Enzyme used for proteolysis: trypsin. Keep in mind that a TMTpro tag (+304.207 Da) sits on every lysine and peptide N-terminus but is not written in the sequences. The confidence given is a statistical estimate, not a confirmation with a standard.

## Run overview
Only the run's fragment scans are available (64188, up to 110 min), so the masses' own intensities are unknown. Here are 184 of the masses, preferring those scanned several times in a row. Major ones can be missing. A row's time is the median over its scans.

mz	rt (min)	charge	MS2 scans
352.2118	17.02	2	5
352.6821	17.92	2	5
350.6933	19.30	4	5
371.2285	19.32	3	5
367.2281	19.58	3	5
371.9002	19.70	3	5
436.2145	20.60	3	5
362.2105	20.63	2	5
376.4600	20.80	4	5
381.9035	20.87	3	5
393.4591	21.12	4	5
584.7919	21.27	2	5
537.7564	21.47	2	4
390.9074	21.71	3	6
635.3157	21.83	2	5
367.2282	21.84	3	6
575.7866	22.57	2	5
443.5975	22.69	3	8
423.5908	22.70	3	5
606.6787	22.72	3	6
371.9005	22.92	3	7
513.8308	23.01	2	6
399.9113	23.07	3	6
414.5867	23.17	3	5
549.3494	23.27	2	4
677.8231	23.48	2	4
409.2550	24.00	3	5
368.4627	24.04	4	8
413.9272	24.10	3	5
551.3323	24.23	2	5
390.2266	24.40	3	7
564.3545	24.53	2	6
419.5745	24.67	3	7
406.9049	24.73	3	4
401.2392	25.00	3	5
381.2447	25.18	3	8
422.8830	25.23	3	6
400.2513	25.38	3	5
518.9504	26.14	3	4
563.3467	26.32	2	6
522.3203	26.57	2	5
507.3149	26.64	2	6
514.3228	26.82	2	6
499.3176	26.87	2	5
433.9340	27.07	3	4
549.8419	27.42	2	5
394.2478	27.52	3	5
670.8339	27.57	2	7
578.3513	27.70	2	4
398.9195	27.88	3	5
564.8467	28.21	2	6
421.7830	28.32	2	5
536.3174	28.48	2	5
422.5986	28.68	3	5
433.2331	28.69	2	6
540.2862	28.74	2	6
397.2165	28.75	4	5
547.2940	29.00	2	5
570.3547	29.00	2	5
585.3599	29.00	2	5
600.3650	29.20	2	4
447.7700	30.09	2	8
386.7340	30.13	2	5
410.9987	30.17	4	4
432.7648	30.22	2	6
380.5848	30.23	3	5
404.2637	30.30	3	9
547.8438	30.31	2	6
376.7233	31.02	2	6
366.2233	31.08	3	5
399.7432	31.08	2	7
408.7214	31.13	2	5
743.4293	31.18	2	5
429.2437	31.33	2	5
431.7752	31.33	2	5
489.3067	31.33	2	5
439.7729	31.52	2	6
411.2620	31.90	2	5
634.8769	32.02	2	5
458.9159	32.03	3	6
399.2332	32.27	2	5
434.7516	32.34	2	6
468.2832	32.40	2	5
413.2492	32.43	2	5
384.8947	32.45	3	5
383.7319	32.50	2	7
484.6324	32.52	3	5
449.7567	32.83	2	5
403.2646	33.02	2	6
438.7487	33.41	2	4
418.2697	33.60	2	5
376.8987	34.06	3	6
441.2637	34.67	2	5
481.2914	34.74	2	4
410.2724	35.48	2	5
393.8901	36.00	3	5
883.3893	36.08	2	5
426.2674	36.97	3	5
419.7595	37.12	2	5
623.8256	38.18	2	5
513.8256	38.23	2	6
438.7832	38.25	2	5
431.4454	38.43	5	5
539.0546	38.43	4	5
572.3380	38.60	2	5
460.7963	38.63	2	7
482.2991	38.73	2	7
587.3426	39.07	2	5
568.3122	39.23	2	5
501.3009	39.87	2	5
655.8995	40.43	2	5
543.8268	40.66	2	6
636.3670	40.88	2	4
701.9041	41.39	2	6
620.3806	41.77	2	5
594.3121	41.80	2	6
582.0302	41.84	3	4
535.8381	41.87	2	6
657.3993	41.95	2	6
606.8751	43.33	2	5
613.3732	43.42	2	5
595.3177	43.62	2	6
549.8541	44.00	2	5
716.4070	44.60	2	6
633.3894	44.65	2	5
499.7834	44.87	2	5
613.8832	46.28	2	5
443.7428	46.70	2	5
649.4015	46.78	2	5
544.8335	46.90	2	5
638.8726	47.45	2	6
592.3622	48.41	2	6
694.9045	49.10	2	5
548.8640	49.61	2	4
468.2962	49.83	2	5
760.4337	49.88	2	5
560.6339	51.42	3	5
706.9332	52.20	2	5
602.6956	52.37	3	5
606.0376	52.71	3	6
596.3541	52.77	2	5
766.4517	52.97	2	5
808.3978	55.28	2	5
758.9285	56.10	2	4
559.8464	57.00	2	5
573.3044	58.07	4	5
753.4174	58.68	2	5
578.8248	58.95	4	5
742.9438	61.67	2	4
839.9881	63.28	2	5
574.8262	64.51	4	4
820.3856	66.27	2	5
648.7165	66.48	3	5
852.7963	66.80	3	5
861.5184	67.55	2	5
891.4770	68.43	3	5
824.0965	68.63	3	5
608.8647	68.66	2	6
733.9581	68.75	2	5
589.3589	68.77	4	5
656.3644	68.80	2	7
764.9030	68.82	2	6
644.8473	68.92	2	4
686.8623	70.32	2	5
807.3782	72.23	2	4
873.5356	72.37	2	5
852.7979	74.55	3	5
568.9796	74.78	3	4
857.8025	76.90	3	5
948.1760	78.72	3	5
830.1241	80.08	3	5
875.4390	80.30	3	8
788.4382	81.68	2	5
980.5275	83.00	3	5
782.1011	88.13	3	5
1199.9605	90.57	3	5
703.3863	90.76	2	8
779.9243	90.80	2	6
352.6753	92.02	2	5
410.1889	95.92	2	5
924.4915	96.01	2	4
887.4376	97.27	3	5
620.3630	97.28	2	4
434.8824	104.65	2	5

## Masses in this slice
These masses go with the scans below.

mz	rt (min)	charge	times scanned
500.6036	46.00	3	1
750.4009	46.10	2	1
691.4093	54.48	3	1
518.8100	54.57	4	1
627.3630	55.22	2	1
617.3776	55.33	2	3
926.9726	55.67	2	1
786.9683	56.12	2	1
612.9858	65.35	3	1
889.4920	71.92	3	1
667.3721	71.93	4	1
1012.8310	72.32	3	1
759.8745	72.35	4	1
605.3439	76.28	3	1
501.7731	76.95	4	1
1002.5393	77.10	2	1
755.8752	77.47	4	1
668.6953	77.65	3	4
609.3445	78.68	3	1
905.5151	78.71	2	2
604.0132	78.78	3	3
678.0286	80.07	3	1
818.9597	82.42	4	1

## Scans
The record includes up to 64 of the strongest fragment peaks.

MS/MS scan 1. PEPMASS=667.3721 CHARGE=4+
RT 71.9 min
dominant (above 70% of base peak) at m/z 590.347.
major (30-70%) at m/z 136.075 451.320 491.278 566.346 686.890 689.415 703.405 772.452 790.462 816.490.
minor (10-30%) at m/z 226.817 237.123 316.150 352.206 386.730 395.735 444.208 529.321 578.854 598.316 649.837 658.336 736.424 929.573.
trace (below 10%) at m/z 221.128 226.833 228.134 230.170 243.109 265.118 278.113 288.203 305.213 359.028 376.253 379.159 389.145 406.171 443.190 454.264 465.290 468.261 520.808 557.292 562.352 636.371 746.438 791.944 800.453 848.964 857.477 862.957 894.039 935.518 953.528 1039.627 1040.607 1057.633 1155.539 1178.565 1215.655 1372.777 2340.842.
Ions assigned: y1 +K 451.320, y2 +D 566.346, y3 +H 703.405, y3(2+) 352.206, y4 +L 816.490, y5 +I 929.573, y5(2+) 465.290, y6 +Q 1057.633, y6(2+) 529.321, y7(2+) +V 578.854, y8(2+) +D 636.371, y9 +T 1372.777, y9(2+) 686.890, y10(2+) +V 736.424, y11(2+) +Q 800.453, y12(2+) +N 857.477, b1 +A 376.253, b2 +D 491.278, b3 +V 590.347, b4 +V 689.415, b5 +T 790.462, b6 +Y 953.528, y6-H2O 1039.627, y6-NH3 1040.607, y6-NH3(2+) 520.808, y11-NH3(2+) 791.944, y12-NH3(2+) 848.964, b5-H2O 772.452, b6-H2O 935.518, a3 562.352, int. QV 228.134, int. TY-CO 237.123, int. NQ 243.109, int. TY 265.118, int. YN 278.113, int. VTD 316.150, int. TYN 379.159, int. YNQ 406.171, int. QVTD 444.208, imm. Y 136.075, intact tag 305.213
Top hit: ADVVTYNQVTDVQILHDK [99%]

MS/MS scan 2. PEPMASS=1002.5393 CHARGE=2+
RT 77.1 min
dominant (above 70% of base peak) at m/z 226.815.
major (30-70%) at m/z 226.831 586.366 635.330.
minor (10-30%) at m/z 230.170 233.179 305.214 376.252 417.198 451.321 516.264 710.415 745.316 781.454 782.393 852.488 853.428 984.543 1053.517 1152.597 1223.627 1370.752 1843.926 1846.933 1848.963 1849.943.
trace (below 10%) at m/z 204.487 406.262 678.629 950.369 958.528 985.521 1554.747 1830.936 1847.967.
Ions assigned: y1 +K 451.321, y3 +QM 710.415, y4 +A 781.454, y5 +A 852.488, b1 +T 406.262, b3 +ND 635.330, b4 +F 782.393, b5 +A 853.428, b7 +AE 1053.517, b8 +V 1152.597, b9 +A 1223.627, intact tag 305.214
Top hit: TNDFAAEVAAQMK [99%]

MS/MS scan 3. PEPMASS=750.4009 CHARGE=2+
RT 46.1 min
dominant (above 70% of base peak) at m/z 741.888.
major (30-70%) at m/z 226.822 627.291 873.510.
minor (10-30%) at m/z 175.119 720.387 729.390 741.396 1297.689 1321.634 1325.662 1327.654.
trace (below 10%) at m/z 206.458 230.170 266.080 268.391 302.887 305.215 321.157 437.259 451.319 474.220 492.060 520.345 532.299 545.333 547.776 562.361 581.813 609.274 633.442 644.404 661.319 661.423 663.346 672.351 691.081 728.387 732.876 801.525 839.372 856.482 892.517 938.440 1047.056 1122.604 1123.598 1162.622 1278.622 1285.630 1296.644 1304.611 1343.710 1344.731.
Ions assigned: y1 +R 175.119, y5 627.291, y7 +PD 839.372, y8 +V 938.440, y9(2+) +R 547.776, b2 +TR 562.361, b3 +V 661.423, b5 +PD 873.510, b5(2+) 437.259, b8 +MSA 1162.622, b8(2+) 581.813, b9(2+) +Y 663.346, y2-NH3 321.157, y5-H2O 609.274, b2-NH3 545.333, b3-NH3 644.404, b5-NH3 856.482, a3 633.442, precursor-H2O(2+) 741.396, precursor-NH3(2+) 741.888, intact tag 305.215
Top hit: TRVPDMSAYR [99%]

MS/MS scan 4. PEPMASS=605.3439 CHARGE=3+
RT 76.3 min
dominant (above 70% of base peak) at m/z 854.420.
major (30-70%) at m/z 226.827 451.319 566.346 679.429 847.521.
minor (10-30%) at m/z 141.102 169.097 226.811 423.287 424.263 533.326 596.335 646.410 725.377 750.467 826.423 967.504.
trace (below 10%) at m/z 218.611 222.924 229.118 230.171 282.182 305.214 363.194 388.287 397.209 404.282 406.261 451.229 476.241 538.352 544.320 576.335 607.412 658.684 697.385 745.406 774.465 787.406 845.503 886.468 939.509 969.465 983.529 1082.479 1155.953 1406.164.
Ions assigned: y1 +K 451.319, y2 +D 566.346, y3 +L 679.429, y4 +A 750.467, y5 +P 847.521, y5(2+) 424.263, b1 +T 406.261, b2 +W(kyn) 596.335, b3 +E 725.377, b4 +E 854.420, b5 +I 967.504, a3 697.385, a4 826.423, a5 939.509, int. PA-CO 141.102, int. PA 169.097, int. LD 229.118, int. IPA 282.182, int. PALD 397.209, intact tag 305.214
Top hit: TW(kyn)EEIPALDK [90%]

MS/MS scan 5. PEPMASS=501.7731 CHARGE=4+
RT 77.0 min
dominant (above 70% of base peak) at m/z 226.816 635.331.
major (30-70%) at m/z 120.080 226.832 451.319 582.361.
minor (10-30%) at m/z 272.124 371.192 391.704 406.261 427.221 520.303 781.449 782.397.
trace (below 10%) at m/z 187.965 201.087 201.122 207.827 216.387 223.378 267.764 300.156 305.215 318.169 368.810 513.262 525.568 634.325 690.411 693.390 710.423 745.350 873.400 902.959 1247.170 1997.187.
Same neutral mass as scan 2, in a different charge state and at about the same time. Shared peaks include scan 2's b1, b3, b4, y1, y3 and y4.
Ions assigned: y1 +K 451.319, y2 +M 582.361, y3 +Q 710.423, y4 +A 781.449, b1 +T 406.261, b2 +N 520.303, b3 +D 635.331, b4 +F 782.397, y3-NH3 693.390, int. AE 201.087, int. AAE 272.124, int. AEV 300.156, int. AAEV 371.192, imm. F 120.080, intact tag 305.215
Top hit: TNDFAAEVAAQMK [99%]

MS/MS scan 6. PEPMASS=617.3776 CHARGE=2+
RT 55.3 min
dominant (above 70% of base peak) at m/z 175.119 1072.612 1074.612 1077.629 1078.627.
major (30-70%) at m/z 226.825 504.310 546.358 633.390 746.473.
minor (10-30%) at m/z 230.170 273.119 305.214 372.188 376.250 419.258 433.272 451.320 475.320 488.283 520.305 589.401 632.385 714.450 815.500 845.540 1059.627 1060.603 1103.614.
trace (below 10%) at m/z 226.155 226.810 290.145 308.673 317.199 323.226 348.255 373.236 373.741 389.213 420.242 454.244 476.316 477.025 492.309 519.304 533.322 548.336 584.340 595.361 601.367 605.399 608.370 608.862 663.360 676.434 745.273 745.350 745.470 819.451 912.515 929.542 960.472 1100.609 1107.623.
Ions assigned: y1 +R 175.119, y2 +D 290.145, y3 +V 389.213, y4 +V 488.283, y5 +I 601.367, y6 +I 714.450, y7 +T 815.500, b1 +N 419.258, b2 +T 520.305, b3 +I 633.390, b4 +I 746.473, b5 +V 845.540, b7 +VD 1059.627, y2-NH3 273.119, y3-NH3 372.188, y5-NH3 584.340, a2 492.309, a3 605.399, precursor-H2O(2+) 608.370, precursor-NH3(2+) 608.862, intact tag 305.214
Top hit: NTIIVVDR [99%]

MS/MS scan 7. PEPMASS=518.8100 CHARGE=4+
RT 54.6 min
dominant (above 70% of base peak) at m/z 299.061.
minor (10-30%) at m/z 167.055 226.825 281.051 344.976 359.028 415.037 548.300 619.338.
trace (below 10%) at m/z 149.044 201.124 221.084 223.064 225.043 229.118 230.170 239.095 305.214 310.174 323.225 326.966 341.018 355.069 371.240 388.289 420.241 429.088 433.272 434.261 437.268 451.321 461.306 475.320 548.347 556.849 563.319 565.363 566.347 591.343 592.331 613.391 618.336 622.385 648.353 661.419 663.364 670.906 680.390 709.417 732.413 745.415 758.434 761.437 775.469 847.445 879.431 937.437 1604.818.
Ions assigned: y1 +K 451.321, y2 +D 566.347, y3 +N 680.390, y4(2+) +K 556.849, y5(2+) +L 613.391, y6(2+) +D 670.906, b1 +D 420.241, b2 +Q 548.300, b3 +A 619.338, b5 +ID 847.445, y3-NH3 663.364, a3 591.343, int. DLK 661.419, intact tag 305.214
Top hit: DQAIDLKNDK [99%]

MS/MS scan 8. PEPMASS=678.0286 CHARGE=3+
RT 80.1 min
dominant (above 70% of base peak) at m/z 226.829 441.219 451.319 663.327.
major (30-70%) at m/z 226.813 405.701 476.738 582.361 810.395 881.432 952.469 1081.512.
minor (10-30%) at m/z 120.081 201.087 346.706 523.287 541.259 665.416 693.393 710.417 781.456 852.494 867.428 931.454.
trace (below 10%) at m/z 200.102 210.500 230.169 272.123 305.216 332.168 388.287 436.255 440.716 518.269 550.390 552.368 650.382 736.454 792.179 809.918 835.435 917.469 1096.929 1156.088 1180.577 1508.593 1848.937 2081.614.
Relative to scan 2, the neutral mass is about 28.00 Da heavier. Recurring here: scan 2's y1, y3, y4 and y5. Shifted by that mass: that scan's b3 to 663.327, b4 to 810.395, b5 to 881.432, b7 to 1081.512, b8 to 1180.577.
Ions assigned: y1 +K 451.319, y2 +M 582.361, y3 +Q 710.417, y4 +A 781.456, y5 +A 852.494, b3 +T(fo)ND 663.327, b4 +F 810.395, b5 +A 881.432, b6 +A 952.469, b7 +E 1081.512, b8 +V 1180.577, y3-NH3 693.393, int. AQ 200.102, int. AE 201.087, int. AAE 272.123, imm. F 120.081, intact tag 305.216
Top hit: T(fo)NDFAAEVAAQMK [85%]

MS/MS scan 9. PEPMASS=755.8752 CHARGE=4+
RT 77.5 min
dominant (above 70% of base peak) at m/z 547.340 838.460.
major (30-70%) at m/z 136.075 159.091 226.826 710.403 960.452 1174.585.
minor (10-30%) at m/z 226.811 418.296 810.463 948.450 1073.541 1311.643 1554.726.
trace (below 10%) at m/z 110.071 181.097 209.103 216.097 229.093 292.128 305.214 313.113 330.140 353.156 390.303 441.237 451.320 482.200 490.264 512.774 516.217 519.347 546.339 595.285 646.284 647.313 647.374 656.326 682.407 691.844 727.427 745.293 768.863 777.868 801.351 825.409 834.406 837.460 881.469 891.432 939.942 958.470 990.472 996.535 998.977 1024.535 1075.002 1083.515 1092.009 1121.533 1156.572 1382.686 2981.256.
Ions assigned: y6 646.284, y9 +GTR 960.452, y10 +I 1073.541, y11 +T 1174.585, y12 +H 1311.643, y12(2+) 656.326, y13 +A 1382.686, y13(2+) 691.844, y15 +GD 1554.726, y15(2+) 777.868, y16(2+) +I 834.406, y17(2+) +N 891.432, y18(2+) +N 948.450, y19(2+) +T 998.977, y20(2+) +W 1092.009, b1 +L 418.296, b2 +E 547.340, b3 +Y 710.403, b4 +Q 838.460, b5 +W 1024.535, y11-H2O 1156.572, y15-H2O(2+) 768.863, y16-H2O(2+) 825.409, y18-NH3(2+) 939.942, y19-NH3(2+) 990.472, a1 390.303, a2 519.347, a3 682.407, a4 810.463, int. AH 209.103, int. TN 216.097, int. NN 229.093, int. YQ 292.128, int. TNN 330.140, int. WTNN 516.217, imm. H 110.071, imm. Y 136.075, imm. W 159.091, intact tag 305.214
Top hit: LEYQWTNNIGDAHTIGTRPDNGML [99%]

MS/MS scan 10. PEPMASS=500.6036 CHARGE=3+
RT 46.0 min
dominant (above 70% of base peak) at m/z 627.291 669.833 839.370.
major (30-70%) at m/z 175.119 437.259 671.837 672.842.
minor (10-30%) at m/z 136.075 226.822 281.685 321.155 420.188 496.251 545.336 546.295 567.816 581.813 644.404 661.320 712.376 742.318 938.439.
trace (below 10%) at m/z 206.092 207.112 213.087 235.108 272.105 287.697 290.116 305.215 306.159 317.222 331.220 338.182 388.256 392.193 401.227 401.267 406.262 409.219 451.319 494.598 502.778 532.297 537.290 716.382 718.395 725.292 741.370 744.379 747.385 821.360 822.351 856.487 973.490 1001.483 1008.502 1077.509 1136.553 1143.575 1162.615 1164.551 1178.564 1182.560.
The same neutral mass as scan 3, at another charge and at about the same time. Recurring here: that scan's b5(2+), b8, b8(2+), y1, y5, y7 and y8.
Ions assigned: y1 +R 175.119, y2 +Y 338.182, y3 +A 409.219, y4 +S 496.251, y5 +M 627.291, y6 +D 742.318, y7 +P 839.370, y7(2+) 420.188, y8 +V 938.439, b1 +T 406.262, b2(2+) +R 281.685, b3(2+) +V 331.220, b5(2+) +PD 437.259, b6(2+) +M 502.778, b7(2+) +S 546.295, b8 +A 1162.615, b8(2+) 581.813, y2-NH3 321.155, y3-NH3 392.193, y6-NH3 725.292, y7-H2O 821.360, y7-NH3 822.351, y9-NH3 1077.509, b2-NH3 545.336, b3-NH3 644.404, b5-NH3 856.487, b7-H2O(2+) 537.290, precursor-H2O(3+) 494.598, int. AY-CO 207.112, int. PD 213.087, int. AY 235.108, int. MSA-H2O 272.105, int. MSA 290.116, imm. Y 136.075, intact tag 305.215
Top hit: TRVPDMSAYR [99%]

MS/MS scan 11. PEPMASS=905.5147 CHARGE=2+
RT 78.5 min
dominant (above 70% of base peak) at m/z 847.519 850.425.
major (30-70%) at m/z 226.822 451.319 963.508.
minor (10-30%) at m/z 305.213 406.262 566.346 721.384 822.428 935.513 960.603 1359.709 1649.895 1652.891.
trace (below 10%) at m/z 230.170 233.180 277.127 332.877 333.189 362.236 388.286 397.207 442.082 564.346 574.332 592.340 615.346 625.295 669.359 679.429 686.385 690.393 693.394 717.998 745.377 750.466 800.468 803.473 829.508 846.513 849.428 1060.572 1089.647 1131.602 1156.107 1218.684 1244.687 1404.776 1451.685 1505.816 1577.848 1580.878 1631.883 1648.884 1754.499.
Against scan 4, this peptide measures about 4.00 Da lighter. Shared peaks include that scan's b1, y1, y2, y3, y4 and y5. Moved by the same mass: scan 4's b2 to 592.340, b3 to 721.384, b4 to 850.425, b5 to 963.508.
Ions assigned: y1 +K 451.319, y2 +D 566.346, y3 +L 679.429, y4 +A 750.466, y5 +P 847.519, y6 +I 960.603, y7 +E 1089.647, y8 +E 1218.684, y9 +W 1404.776, b1 +T 406.262, b2 +W 592.340, b3 +E 721.384, b4 +E 850.425, b5 +I 963.508, b7 +PA 1131.602, b8 +L 1244.687, b9 +D 1359.709, y5-H2O 829.508, b2-H2O 574.332, a2 564.346, a3 693.394, a4 822.428, a5 935.513, int. PALD 397.207, intact tag 305.213
Top hit: TWEEIPALDK [99%]

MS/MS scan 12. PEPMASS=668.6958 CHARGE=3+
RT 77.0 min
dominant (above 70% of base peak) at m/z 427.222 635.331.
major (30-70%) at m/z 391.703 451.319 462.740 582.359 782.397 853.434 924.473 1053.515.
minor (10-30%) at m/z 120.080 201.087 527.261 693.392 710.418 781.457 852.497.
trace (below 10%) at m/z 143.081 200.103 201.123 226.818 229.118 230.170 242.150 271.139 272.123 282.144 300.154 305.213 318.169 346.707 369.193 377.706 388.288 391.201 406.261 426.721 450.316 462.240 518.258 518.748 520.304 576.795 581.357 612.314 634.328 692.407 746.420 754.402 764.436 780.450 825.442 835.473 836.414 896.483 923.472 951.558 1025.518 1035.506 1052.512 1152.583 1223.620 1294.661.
Same neutral mass as scan 2, at another charge and at about the same time. Shared peaks include that scan's b5, b7, b8, b9, y1, y3, y4 and y5.
Ions assigned: y1 +K 451.319, y2 +M 582.359, y3 +Q 710.418, y4 +A 781.457, y5 +A 852.497, y6 +V 951.558, b1 +T 406.261, b2 +N 520.304, b3 +D 635.331, b4 +F 782.397, b5 +A 853.434, b6 +A 924.473, b7 +E 1053.515, b8 +V 1152.583, b9 +A 1223.620, b10 +A 1294.661, y3-H2O 692.407, y3-NH3 693.392, b5-NH3 836.414, b7-H2O 1035.506, a4 754.402, a5 825.442, a6 896.483, a7 1025.518, int. AA 143.081, int. AQ 200.103, int. AE 201.087, int. EV-CO 201.123, int. EV 229.118, int. VAA 242.150, int. AAQ 271.139, int. AAE 272.123, int. AEV-H2O 282.144, int. AEV 300.154, imm. F 120.080, intact tag 305.213
Top hit: TNDFAAEVAAQMK [99%]

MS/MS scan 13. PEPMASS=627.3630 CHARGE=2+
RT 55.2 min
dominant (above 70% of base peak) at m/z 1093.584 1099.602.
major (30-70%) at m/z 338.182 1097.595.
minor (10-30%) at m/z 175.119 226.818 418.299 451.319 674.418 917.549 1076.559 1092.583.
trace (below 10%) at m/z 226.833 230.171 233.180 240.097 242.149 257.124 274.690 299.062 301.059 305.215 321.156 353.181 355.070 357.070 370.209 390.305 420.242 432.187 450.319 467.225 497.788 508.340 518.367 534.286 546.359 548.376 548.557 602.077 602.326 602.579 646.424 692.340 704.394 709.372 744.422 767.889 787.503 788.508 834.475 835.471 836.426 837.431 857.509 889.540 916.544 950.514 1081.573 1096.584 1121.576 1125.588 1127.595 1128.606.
Ions assigned: y1 +R 175.119, y2 +Y 338.182, y3 +E 467.225, y6 +QQL 836.426, b1 +I 418.299, b2 +Q 546.359, b3 +Q 674.418, b4 +L 787.503, b5 +E 916.544, y2-NH3 321.156, a1 390.305, a2 518.367, a3 646.424, int. QQL 370.209, intact tag 305.215
Top hit: IQQLEYR [98%]

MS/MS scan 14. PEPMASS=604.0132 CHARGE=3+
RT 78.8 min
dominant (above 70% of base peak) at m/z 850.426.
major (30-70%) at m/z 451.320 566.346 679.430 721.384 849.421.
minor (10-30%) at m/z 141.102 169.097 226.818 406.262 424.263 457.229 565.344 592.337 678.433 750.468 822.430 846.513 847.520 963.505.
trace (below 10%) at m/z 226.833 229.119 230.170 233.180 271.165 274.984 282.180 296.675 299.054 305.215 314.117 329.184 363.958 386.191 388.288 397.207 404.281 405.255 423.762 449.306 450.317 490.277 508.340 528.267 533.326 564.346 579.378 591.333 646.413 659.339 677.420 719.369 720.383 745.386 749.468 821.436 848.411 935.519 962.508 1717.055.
The same neutral mass as scan 11, at another charge and at about the same time. The peaks in common include that scan's b3, b4, b5, y1, y2, y3, y4 and y5.
Ions assigned: y1 +K 451.320, y2 +D 566.346, y3 +L 679.430, y4 +A 750.468, y5 +P 847.520, y5(2+) 424.263, b1 +T 406.262, b2 +W 592.337, b3 +E 721.384, b4 +E 850.426, b5 +I 963.505, a2 564.346, a4 822.430, a5 935.519, int. PA-CO 141.102, int. PA 169.097, int. LD 229.119, int. IPA 282.180, int. PALD 397.207, intact tag 305.215
Top hit: TWEEIPALDK [99%]

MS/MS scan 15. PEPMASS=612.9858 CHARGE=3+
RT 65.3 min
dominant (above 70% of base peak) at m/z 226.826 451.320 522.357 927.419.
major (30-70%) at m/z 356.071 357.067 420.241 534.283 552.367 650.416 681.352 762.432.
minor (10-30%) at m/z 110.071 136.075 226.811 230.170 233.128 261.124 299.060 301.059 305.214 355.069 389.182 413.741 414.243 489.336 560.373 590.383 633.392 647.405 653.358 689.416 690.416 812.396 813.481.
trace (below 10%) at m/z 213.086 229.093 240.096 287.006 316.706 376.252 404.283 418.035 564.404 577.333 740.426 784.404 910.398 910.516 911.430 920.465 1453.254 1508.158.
Ions assigned: y1 +K 451.320, y2 +A 522.357, y3 +Q 650.416, y4 +Y 813.481, b1 +D 420.241, b2 +N 534.283, b3 +F 681.352, b4 +M 812.396, b5 +D 927.419, y3-NH3 633.392, b5-NH3 910.398, a3 653.358, int. DP 213.086, int. PY-CO 233.128, int. PY 261.124, int. PYQ 389.182, imm. Y 136.075, intact tag 305.214
Top hit: DNFMDPYQAK [99%]

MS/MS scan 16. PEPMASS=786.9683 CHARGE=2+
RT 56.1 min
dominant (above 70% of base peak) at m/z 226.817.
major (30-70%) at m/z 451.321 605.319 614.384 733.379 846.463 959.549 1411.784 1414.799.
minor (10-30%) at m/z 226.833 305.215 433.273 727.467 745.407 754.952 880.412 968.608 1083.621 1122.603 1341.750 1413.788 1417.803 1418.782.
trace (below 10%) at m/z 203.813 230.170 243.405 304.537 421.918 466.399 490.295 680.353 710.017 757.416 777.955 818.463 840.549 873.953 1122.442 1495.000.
Ions assigned: y1 +K 451.321, y2 +Y 614.384, y3 +I 727.467, y4 +I 840.549, y5 +Q 968.608, b1 +Q 433.273, b2 +G 490.295, b3 +D 605.319, b4 +Q 733.379, b5 +I 846.463, b6 +I 959.549, b7 +Y 1122.603, a5 818.463, precursor-H2O(2+) 777.955, intact tag 305.215
Top hit: QGDQIIYK [99%]

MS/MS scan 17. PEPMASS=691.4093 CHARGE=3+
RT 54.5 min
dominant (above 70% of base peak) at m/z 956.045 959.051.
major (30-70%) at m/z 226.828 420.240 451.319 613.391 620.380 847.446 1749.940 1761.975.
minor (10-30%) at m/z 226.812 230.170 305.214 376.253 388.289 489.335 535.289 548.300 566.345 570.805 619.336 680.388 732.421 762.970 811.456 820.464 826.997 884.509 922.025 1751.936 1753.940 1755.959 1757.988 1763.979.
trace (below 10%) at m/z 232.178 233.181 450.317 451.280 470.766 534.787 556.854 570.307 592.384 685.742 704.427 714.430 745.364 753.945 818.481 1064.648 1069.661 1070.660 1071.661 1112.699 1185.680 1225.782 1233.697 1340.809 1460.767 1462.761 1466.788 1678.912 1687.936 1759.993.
The same neutral mass as scan 7, in a different charge state and at about the same time. Recurring here: scan 7's b2, b3, b5, y1, y2, y3, y4(2+) and y5(2+).
Ions assigned: y1 +K 451.319, y2 +D 566.345, y3 +N 680.388, y4 +K 1112.699, y4(2+) 556.854, y5 +L 1225.782, y5(2+) 613.391, y6 +D 1340.809, y8(2+) +AI 762.970, y9(2+) +Q 826.997, b1 +D 420.240, b2 +Q 548.300, b3 +A 619.336, b4 +I 732.421, b5 +D 847.446, b8(2+) +LKN 753.945, b9(2+) +D 811.456, y9-NH3(2+) 818.481, a4 704.427, precursor-NH3(3+) 685.742, intact tag 305.214
Top hit: DQAIDLKNDK [99%]

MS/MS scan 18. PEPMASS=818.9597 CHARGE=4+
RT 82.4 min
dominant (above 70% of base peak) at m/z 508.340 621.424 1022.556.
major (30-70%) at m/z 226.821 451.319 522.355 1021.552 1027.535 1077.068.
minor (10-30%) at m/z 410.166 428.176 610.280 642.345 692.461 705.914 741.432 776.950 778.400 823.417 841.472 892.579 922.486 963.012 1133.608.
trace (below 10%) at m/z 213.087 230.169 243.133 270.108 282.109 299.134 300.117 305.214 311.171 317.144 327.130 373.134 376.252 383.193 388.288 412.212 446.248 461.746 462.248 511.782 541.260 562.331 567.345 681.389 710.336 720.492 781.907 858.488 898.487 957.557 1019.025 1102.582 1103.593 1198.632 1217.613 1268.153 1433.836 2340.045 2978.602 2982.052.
Ions assigned: y1 +K 451.319, y2 +A 522.355, y3 +V 621.424, y4 +V 720.492, b1 +A 376.252, b2 +W 562.331, b4 +TD 778.400, b7(2+) +ISK 705.914, b8(2+) +A 741.432, b9(2+) +A 776.950, b10(2+) +E 841.472, b11(2+) +N 898.487, b12(2+) +E 963.012, b13(2+) +E 1027.535, b14(2+) +V 1077.068, b15(2+) +I 1133.608, b13-NH3(2+) 1019.025, b18-H2O(2+) 1268.153, int. IE 243.133, int. ENE 373.134, intact tag 305.214
Top hit: AWTDISKAAENEEVIEGTVVAK [99%]
Looks chimeric with: EM(ox)EIVVPDSQLSLAIGK (3+, m/z 818.46): y2 508.340, y4 692.461, b3 710.336, b4 823.417, y6 892.579, b5 922.486, b6 1021.552

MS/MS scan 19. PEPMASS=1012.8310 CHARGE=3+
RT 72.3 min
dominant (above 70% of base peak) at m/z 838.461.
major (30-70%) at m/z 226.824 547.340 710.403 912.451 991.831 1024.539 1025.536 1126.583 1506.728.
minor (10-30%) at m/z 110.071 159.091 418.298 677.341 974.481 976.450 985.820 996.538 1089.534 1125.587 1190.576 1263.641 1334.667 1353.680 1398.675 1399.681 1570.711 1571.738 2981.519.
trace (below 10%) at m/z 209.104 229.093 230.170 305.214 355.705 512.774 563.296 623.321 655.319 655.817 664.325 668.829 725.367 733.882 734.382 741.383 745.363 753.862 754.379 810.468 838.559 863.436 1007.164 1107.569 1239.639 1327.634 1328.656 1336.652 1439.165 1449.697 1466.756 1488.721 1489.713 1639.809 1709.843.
Compared with scan 9, the neutral mass is about 16.00 Da heavier. Recurring here: that scan's b1, b2, b3, b4 and b5. Moved by the same mass, divided by the ion's charge: scan 9's y9 to 976.450, y10 to 1089.534, y11 to 1190.576, y12 to 1327.634, y12(2+) to 664.325.
Ions assigned: y9 976.450, y10 +I 1089.534, y11 +T 1190.576, y12 +H 1327.634, y12(2+) 664.325, y13 +A 1398.675, y15 +GD 1570.711, b1 +L 418.298, b2 +E 547.340, b3 +Y 710.403, b4 +Q 838.461, b5 +W 1024.539, b6 +T 1125.587, b7 +N 1239.639, b8 +N 1353.680, b9 +I 1466.756, b12 +GDA 1709.843, b14(2+) +HT 974.481, y7-CH4SO 754.379, y9-CH4SO 912.451, y10-CH4SO 1025.536, y11-CH4SO 1126.583, y12-CH4SO 1263.641, y12-H2O(2+) 655.319, y12-NH3(2+) 655.817, y14-CH4SO 1449.697, y15-CH4SO 1506.728, b6-H2O 1107.569, b8-NH3 1336.652, a4 810.468, precursor-NH3(3+) 1007.164, int. AH 209.104, int. NN 229.093, imm. H 110.071, imm. W 159.091, intact tag 305.214, y13 isotope 1399.681
Top hit: LEYQWTNNIGDAHTIGTRPDNGM(ox)L [95%]; or LEYQWTNNIGDAHTIGTRP(ox)DNGML [5%]

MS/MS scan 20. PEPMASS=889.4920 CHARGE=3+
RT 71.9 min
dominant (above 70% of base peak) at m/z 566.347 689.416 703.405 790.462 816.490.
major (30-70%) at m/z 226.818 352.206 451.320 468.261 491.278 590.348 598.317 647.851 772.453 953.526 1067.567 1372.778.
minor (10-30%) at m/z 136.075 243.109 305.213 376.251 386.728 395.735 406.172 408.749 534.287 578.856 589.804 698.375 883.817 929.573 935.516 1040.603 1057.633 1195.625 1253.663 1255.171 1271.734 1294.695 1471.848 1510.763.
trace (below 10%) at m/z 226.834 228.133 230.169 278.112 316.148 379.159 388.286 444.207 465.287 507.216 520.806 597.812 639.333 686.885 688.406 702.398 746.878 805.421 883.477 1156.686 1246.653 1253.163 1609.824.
The same neutral mass as scan 1, at another charge and at about the same time. Recurring here: scan 1's y3(2+), y4, y5, y5(2+), y6, y7(2+), y9 and y9(2+).
Ions assigned: y1 +K 451.320, y2 +D 566.347, y3 +H 703.405, y3(2+) 352.206, y4 +L 816.490, y4(2+) 408.749, y5 +I 929.573, y5(2+) 465.287, y6 +Q 1057.633, y7(2+) +V 578.856, y8 +D 1271.734, y9 +T 1372.778, y9(2+) 686.885, y10 +V 1471.848, b1 +A 376.251, b2 +D 491.278, b3 +V 590.348, b4 +V 689.416, b5 +T 790.462, b6 +Y 953.526, b7 +N 1067.567, b8 +Q 1195.625, b9 +V 1294.695, b11 +TD 1510.763, y6-NH3 1040.603, y6-NH3(2+) 520.806, b5-H2O 772.453, b6-H2O 935.516, precursor-NH3(3+) 883.817, int. QV 228.133, int. NQ 243.109, int. YN 278.112, int. VTD 316.148, int. TYN 379.159, int. YNQ 406.172, int. QVTD 444.207, int. TYNQ 507.216, imm. Y 136.075, intact tag 305.213
Top hit: ADVVTYNQVTDVQILHDK [99%]

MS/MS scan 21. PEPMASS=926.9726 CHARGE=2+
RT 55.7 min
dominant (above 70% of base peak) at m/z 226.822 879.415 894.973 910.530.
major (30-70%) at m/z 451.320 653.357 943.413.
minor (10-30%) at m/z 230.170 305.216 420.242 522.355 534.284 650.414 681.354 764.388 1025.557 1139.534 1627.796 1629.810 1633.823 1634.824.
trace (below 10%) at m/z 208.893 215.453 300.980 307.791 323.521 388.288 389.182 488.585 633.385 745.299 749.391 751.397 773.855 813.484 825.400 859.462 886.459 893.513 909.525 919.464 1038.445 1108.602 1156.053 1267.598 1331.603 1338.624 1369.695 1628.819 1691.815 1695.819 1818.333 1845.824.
Compared with scan 15, this peptide measures about 16.00 Da heavier. Shared peaks include scan 15's b1, b2, b3, y1, y2, y3 and y4. Moved by the same mass: that scan's b5 to 943.413.
Ions assigned: y1 +K 451.320, y2 +A 522.355, y3 +Q 650.414, y4 +Y 813.484, y5 +P 910.530, y6 +D 1025.557, b1 +D 420.242, b2 +N 534.284, b3 +F 681.354, b5 +M(ox)D 943.413, b8 +PYQ 1331.603, y3-NH3 633.385, y5-NH3 893.513, y7-CH4SO 1108.602, b4-CH4SO 764.388, b5-CH4SO 879.415, b7-CH4SO 1139.534, b8-CH4SO 1267.598, b9-CH4SO 1338.624, a3 653.357, precursor-CH4SO(2+) 894.973, int. PYQ 389.182, intact tag 305.216
Top hit: DNFM(ox)DPYQAK [99%]

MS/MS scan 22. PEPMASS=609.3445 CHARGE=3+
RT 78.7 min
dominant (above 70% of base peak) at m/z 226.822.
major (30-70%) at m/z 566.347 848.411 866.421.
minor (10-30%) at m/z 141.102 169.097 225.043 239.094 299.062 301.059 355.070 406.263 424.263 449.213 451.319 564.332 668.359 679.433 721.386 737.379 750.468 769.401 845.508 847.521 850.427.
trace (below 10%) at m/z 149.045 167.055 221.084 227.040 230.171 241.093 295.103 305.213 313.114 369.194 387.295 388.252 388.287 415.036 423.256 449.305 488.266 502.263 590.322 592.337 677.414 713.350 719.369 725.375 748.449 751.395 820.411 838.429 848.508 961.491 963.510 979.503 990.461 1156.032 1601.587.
Relative to scan 14, this peptide measures about 15.99 Da heavier. The peaks in common include that scan's b1, y1, y2, y3, y4, y5 and y5(2+). Moved by the same mass: scan 14's b3 to 737.379, b4 to 866.421, b5 to 979.503.
Ions assigned: y1 +K 451.319, y2 +D 566.347, y3 +L 679.433, y4 +A 750.468, y5 +P 847.521, y5(2+) 424.263, b1 +T 406.263, b3 +W(ox)E 737.379, b4 +E 866.421, b5 +I 979.503, b2-H2O 590.322, b3-H2O 719.369, b4-H2O 848.411, b5-H2O 961.491, a4 838.429, intact tag 305.213
Top hit: TW(ox)EEIPALDK [70%]

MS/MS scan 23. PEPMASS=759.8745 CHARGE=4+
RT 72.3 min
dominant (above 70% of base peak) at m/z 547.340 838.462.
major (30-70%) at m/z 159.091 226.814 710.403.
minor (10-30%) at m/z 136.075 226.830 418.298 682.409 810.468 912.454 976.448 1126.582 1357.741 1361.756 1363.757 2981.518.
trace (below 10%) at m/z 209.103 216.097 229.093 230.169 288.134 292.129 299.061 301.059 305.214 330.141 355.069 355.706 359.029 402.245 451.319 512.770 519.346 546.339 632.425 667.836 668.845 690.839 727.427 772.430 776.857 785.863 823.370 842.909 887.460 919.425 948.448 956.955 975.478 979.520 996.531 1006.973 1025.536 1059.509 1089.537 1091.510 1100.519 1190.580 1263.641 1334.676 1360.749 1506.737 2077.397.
Same neutral mass as scan 19, at another charge and at about the same time. The peaks in common include scan 19's b1, b2, b3, b4, y9, y10 and y11.
Ions assigned: y8 919.425, y9 +G 976.448, y10 +I 1089.537, y11 +T 1190.580, y15(2+) 785.863, y19(2+) 1006.973, b1 +L 418.298, b2 +E 547.340, b3 +Y 710.403, b4 +Q 838.462, y9-CH4SO 912.454, y10-CH4SO 1025.536, y11-CH4SO 1126.582, y12-CH4SO 1263.641, y13-CH4SO 1334.676, y13-H2O(2+) 690.839, y15-H2O(2+) 776.857, y20-NH3(2+) 1091.510, b10-NH3 1506.737, a2 519.346, a3 682.409, a4 810.468, int. AH 209.103, int. TN 216.097, int. NN 229.093, int. WT 288.134, int. YQ 292.129, int. TNN 330.141, imm. Y 136.075, imm. W 159.091, intact tag 305.214
Top hit: LEYQWTNNIGDAHTIGTRPDNGM(ox)L [85%]; or LEYQWTNNIGDAHTIGTRP(ox)DNGML [5%]

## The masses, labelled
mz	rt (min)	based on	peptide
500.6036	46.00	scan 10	TRVPDMSAYR
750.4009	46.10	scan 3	TRVPDMSAYR
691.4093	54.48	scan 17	DQAIDLKNDK
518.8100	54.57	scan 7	DQAIDLKNDK
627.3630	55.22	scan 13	IQQLEYR
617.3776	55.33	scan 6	NTIIVVDR
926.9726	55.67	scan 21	DNFM(ox)DPYQAK
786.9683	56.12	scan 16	QGDQIIYK
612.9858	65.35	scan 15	DNFMDPYQAK
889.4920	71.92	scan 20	ADVVTYNQVTDVQILHDK
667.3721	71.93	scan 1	ADVVTYNQVTDVQILHDK
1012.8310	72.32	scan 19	LEYQWTNNIGDAHTIGTRPDNGM(ox)L (site uncertain)
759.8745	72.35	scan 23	LEYQWTNNIGDAHTIGTRPDNGM(ox)L (site uncertain)
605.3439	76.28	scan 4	TW(kyn)EEIPALDK
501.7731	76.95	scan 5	TNDFAAEVAAQMK
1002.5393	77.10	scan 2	TNDFAAEVAAQMK
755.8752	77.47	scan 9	LEYQWTNNIGDAHTIGTRPDNGML
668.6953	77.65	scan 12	TNDFAAEVAAQMK
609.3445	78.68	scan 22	TW(ox)EEIPALDK (uncertain)
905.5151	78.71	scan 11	TWEEIPALDK
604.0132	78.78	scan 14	TWEEIPALDK
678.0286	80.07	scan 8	T(fo)NDFAAEVAAQMK
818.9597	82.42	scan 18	AWTDISKAAENEEVIEGTVVAK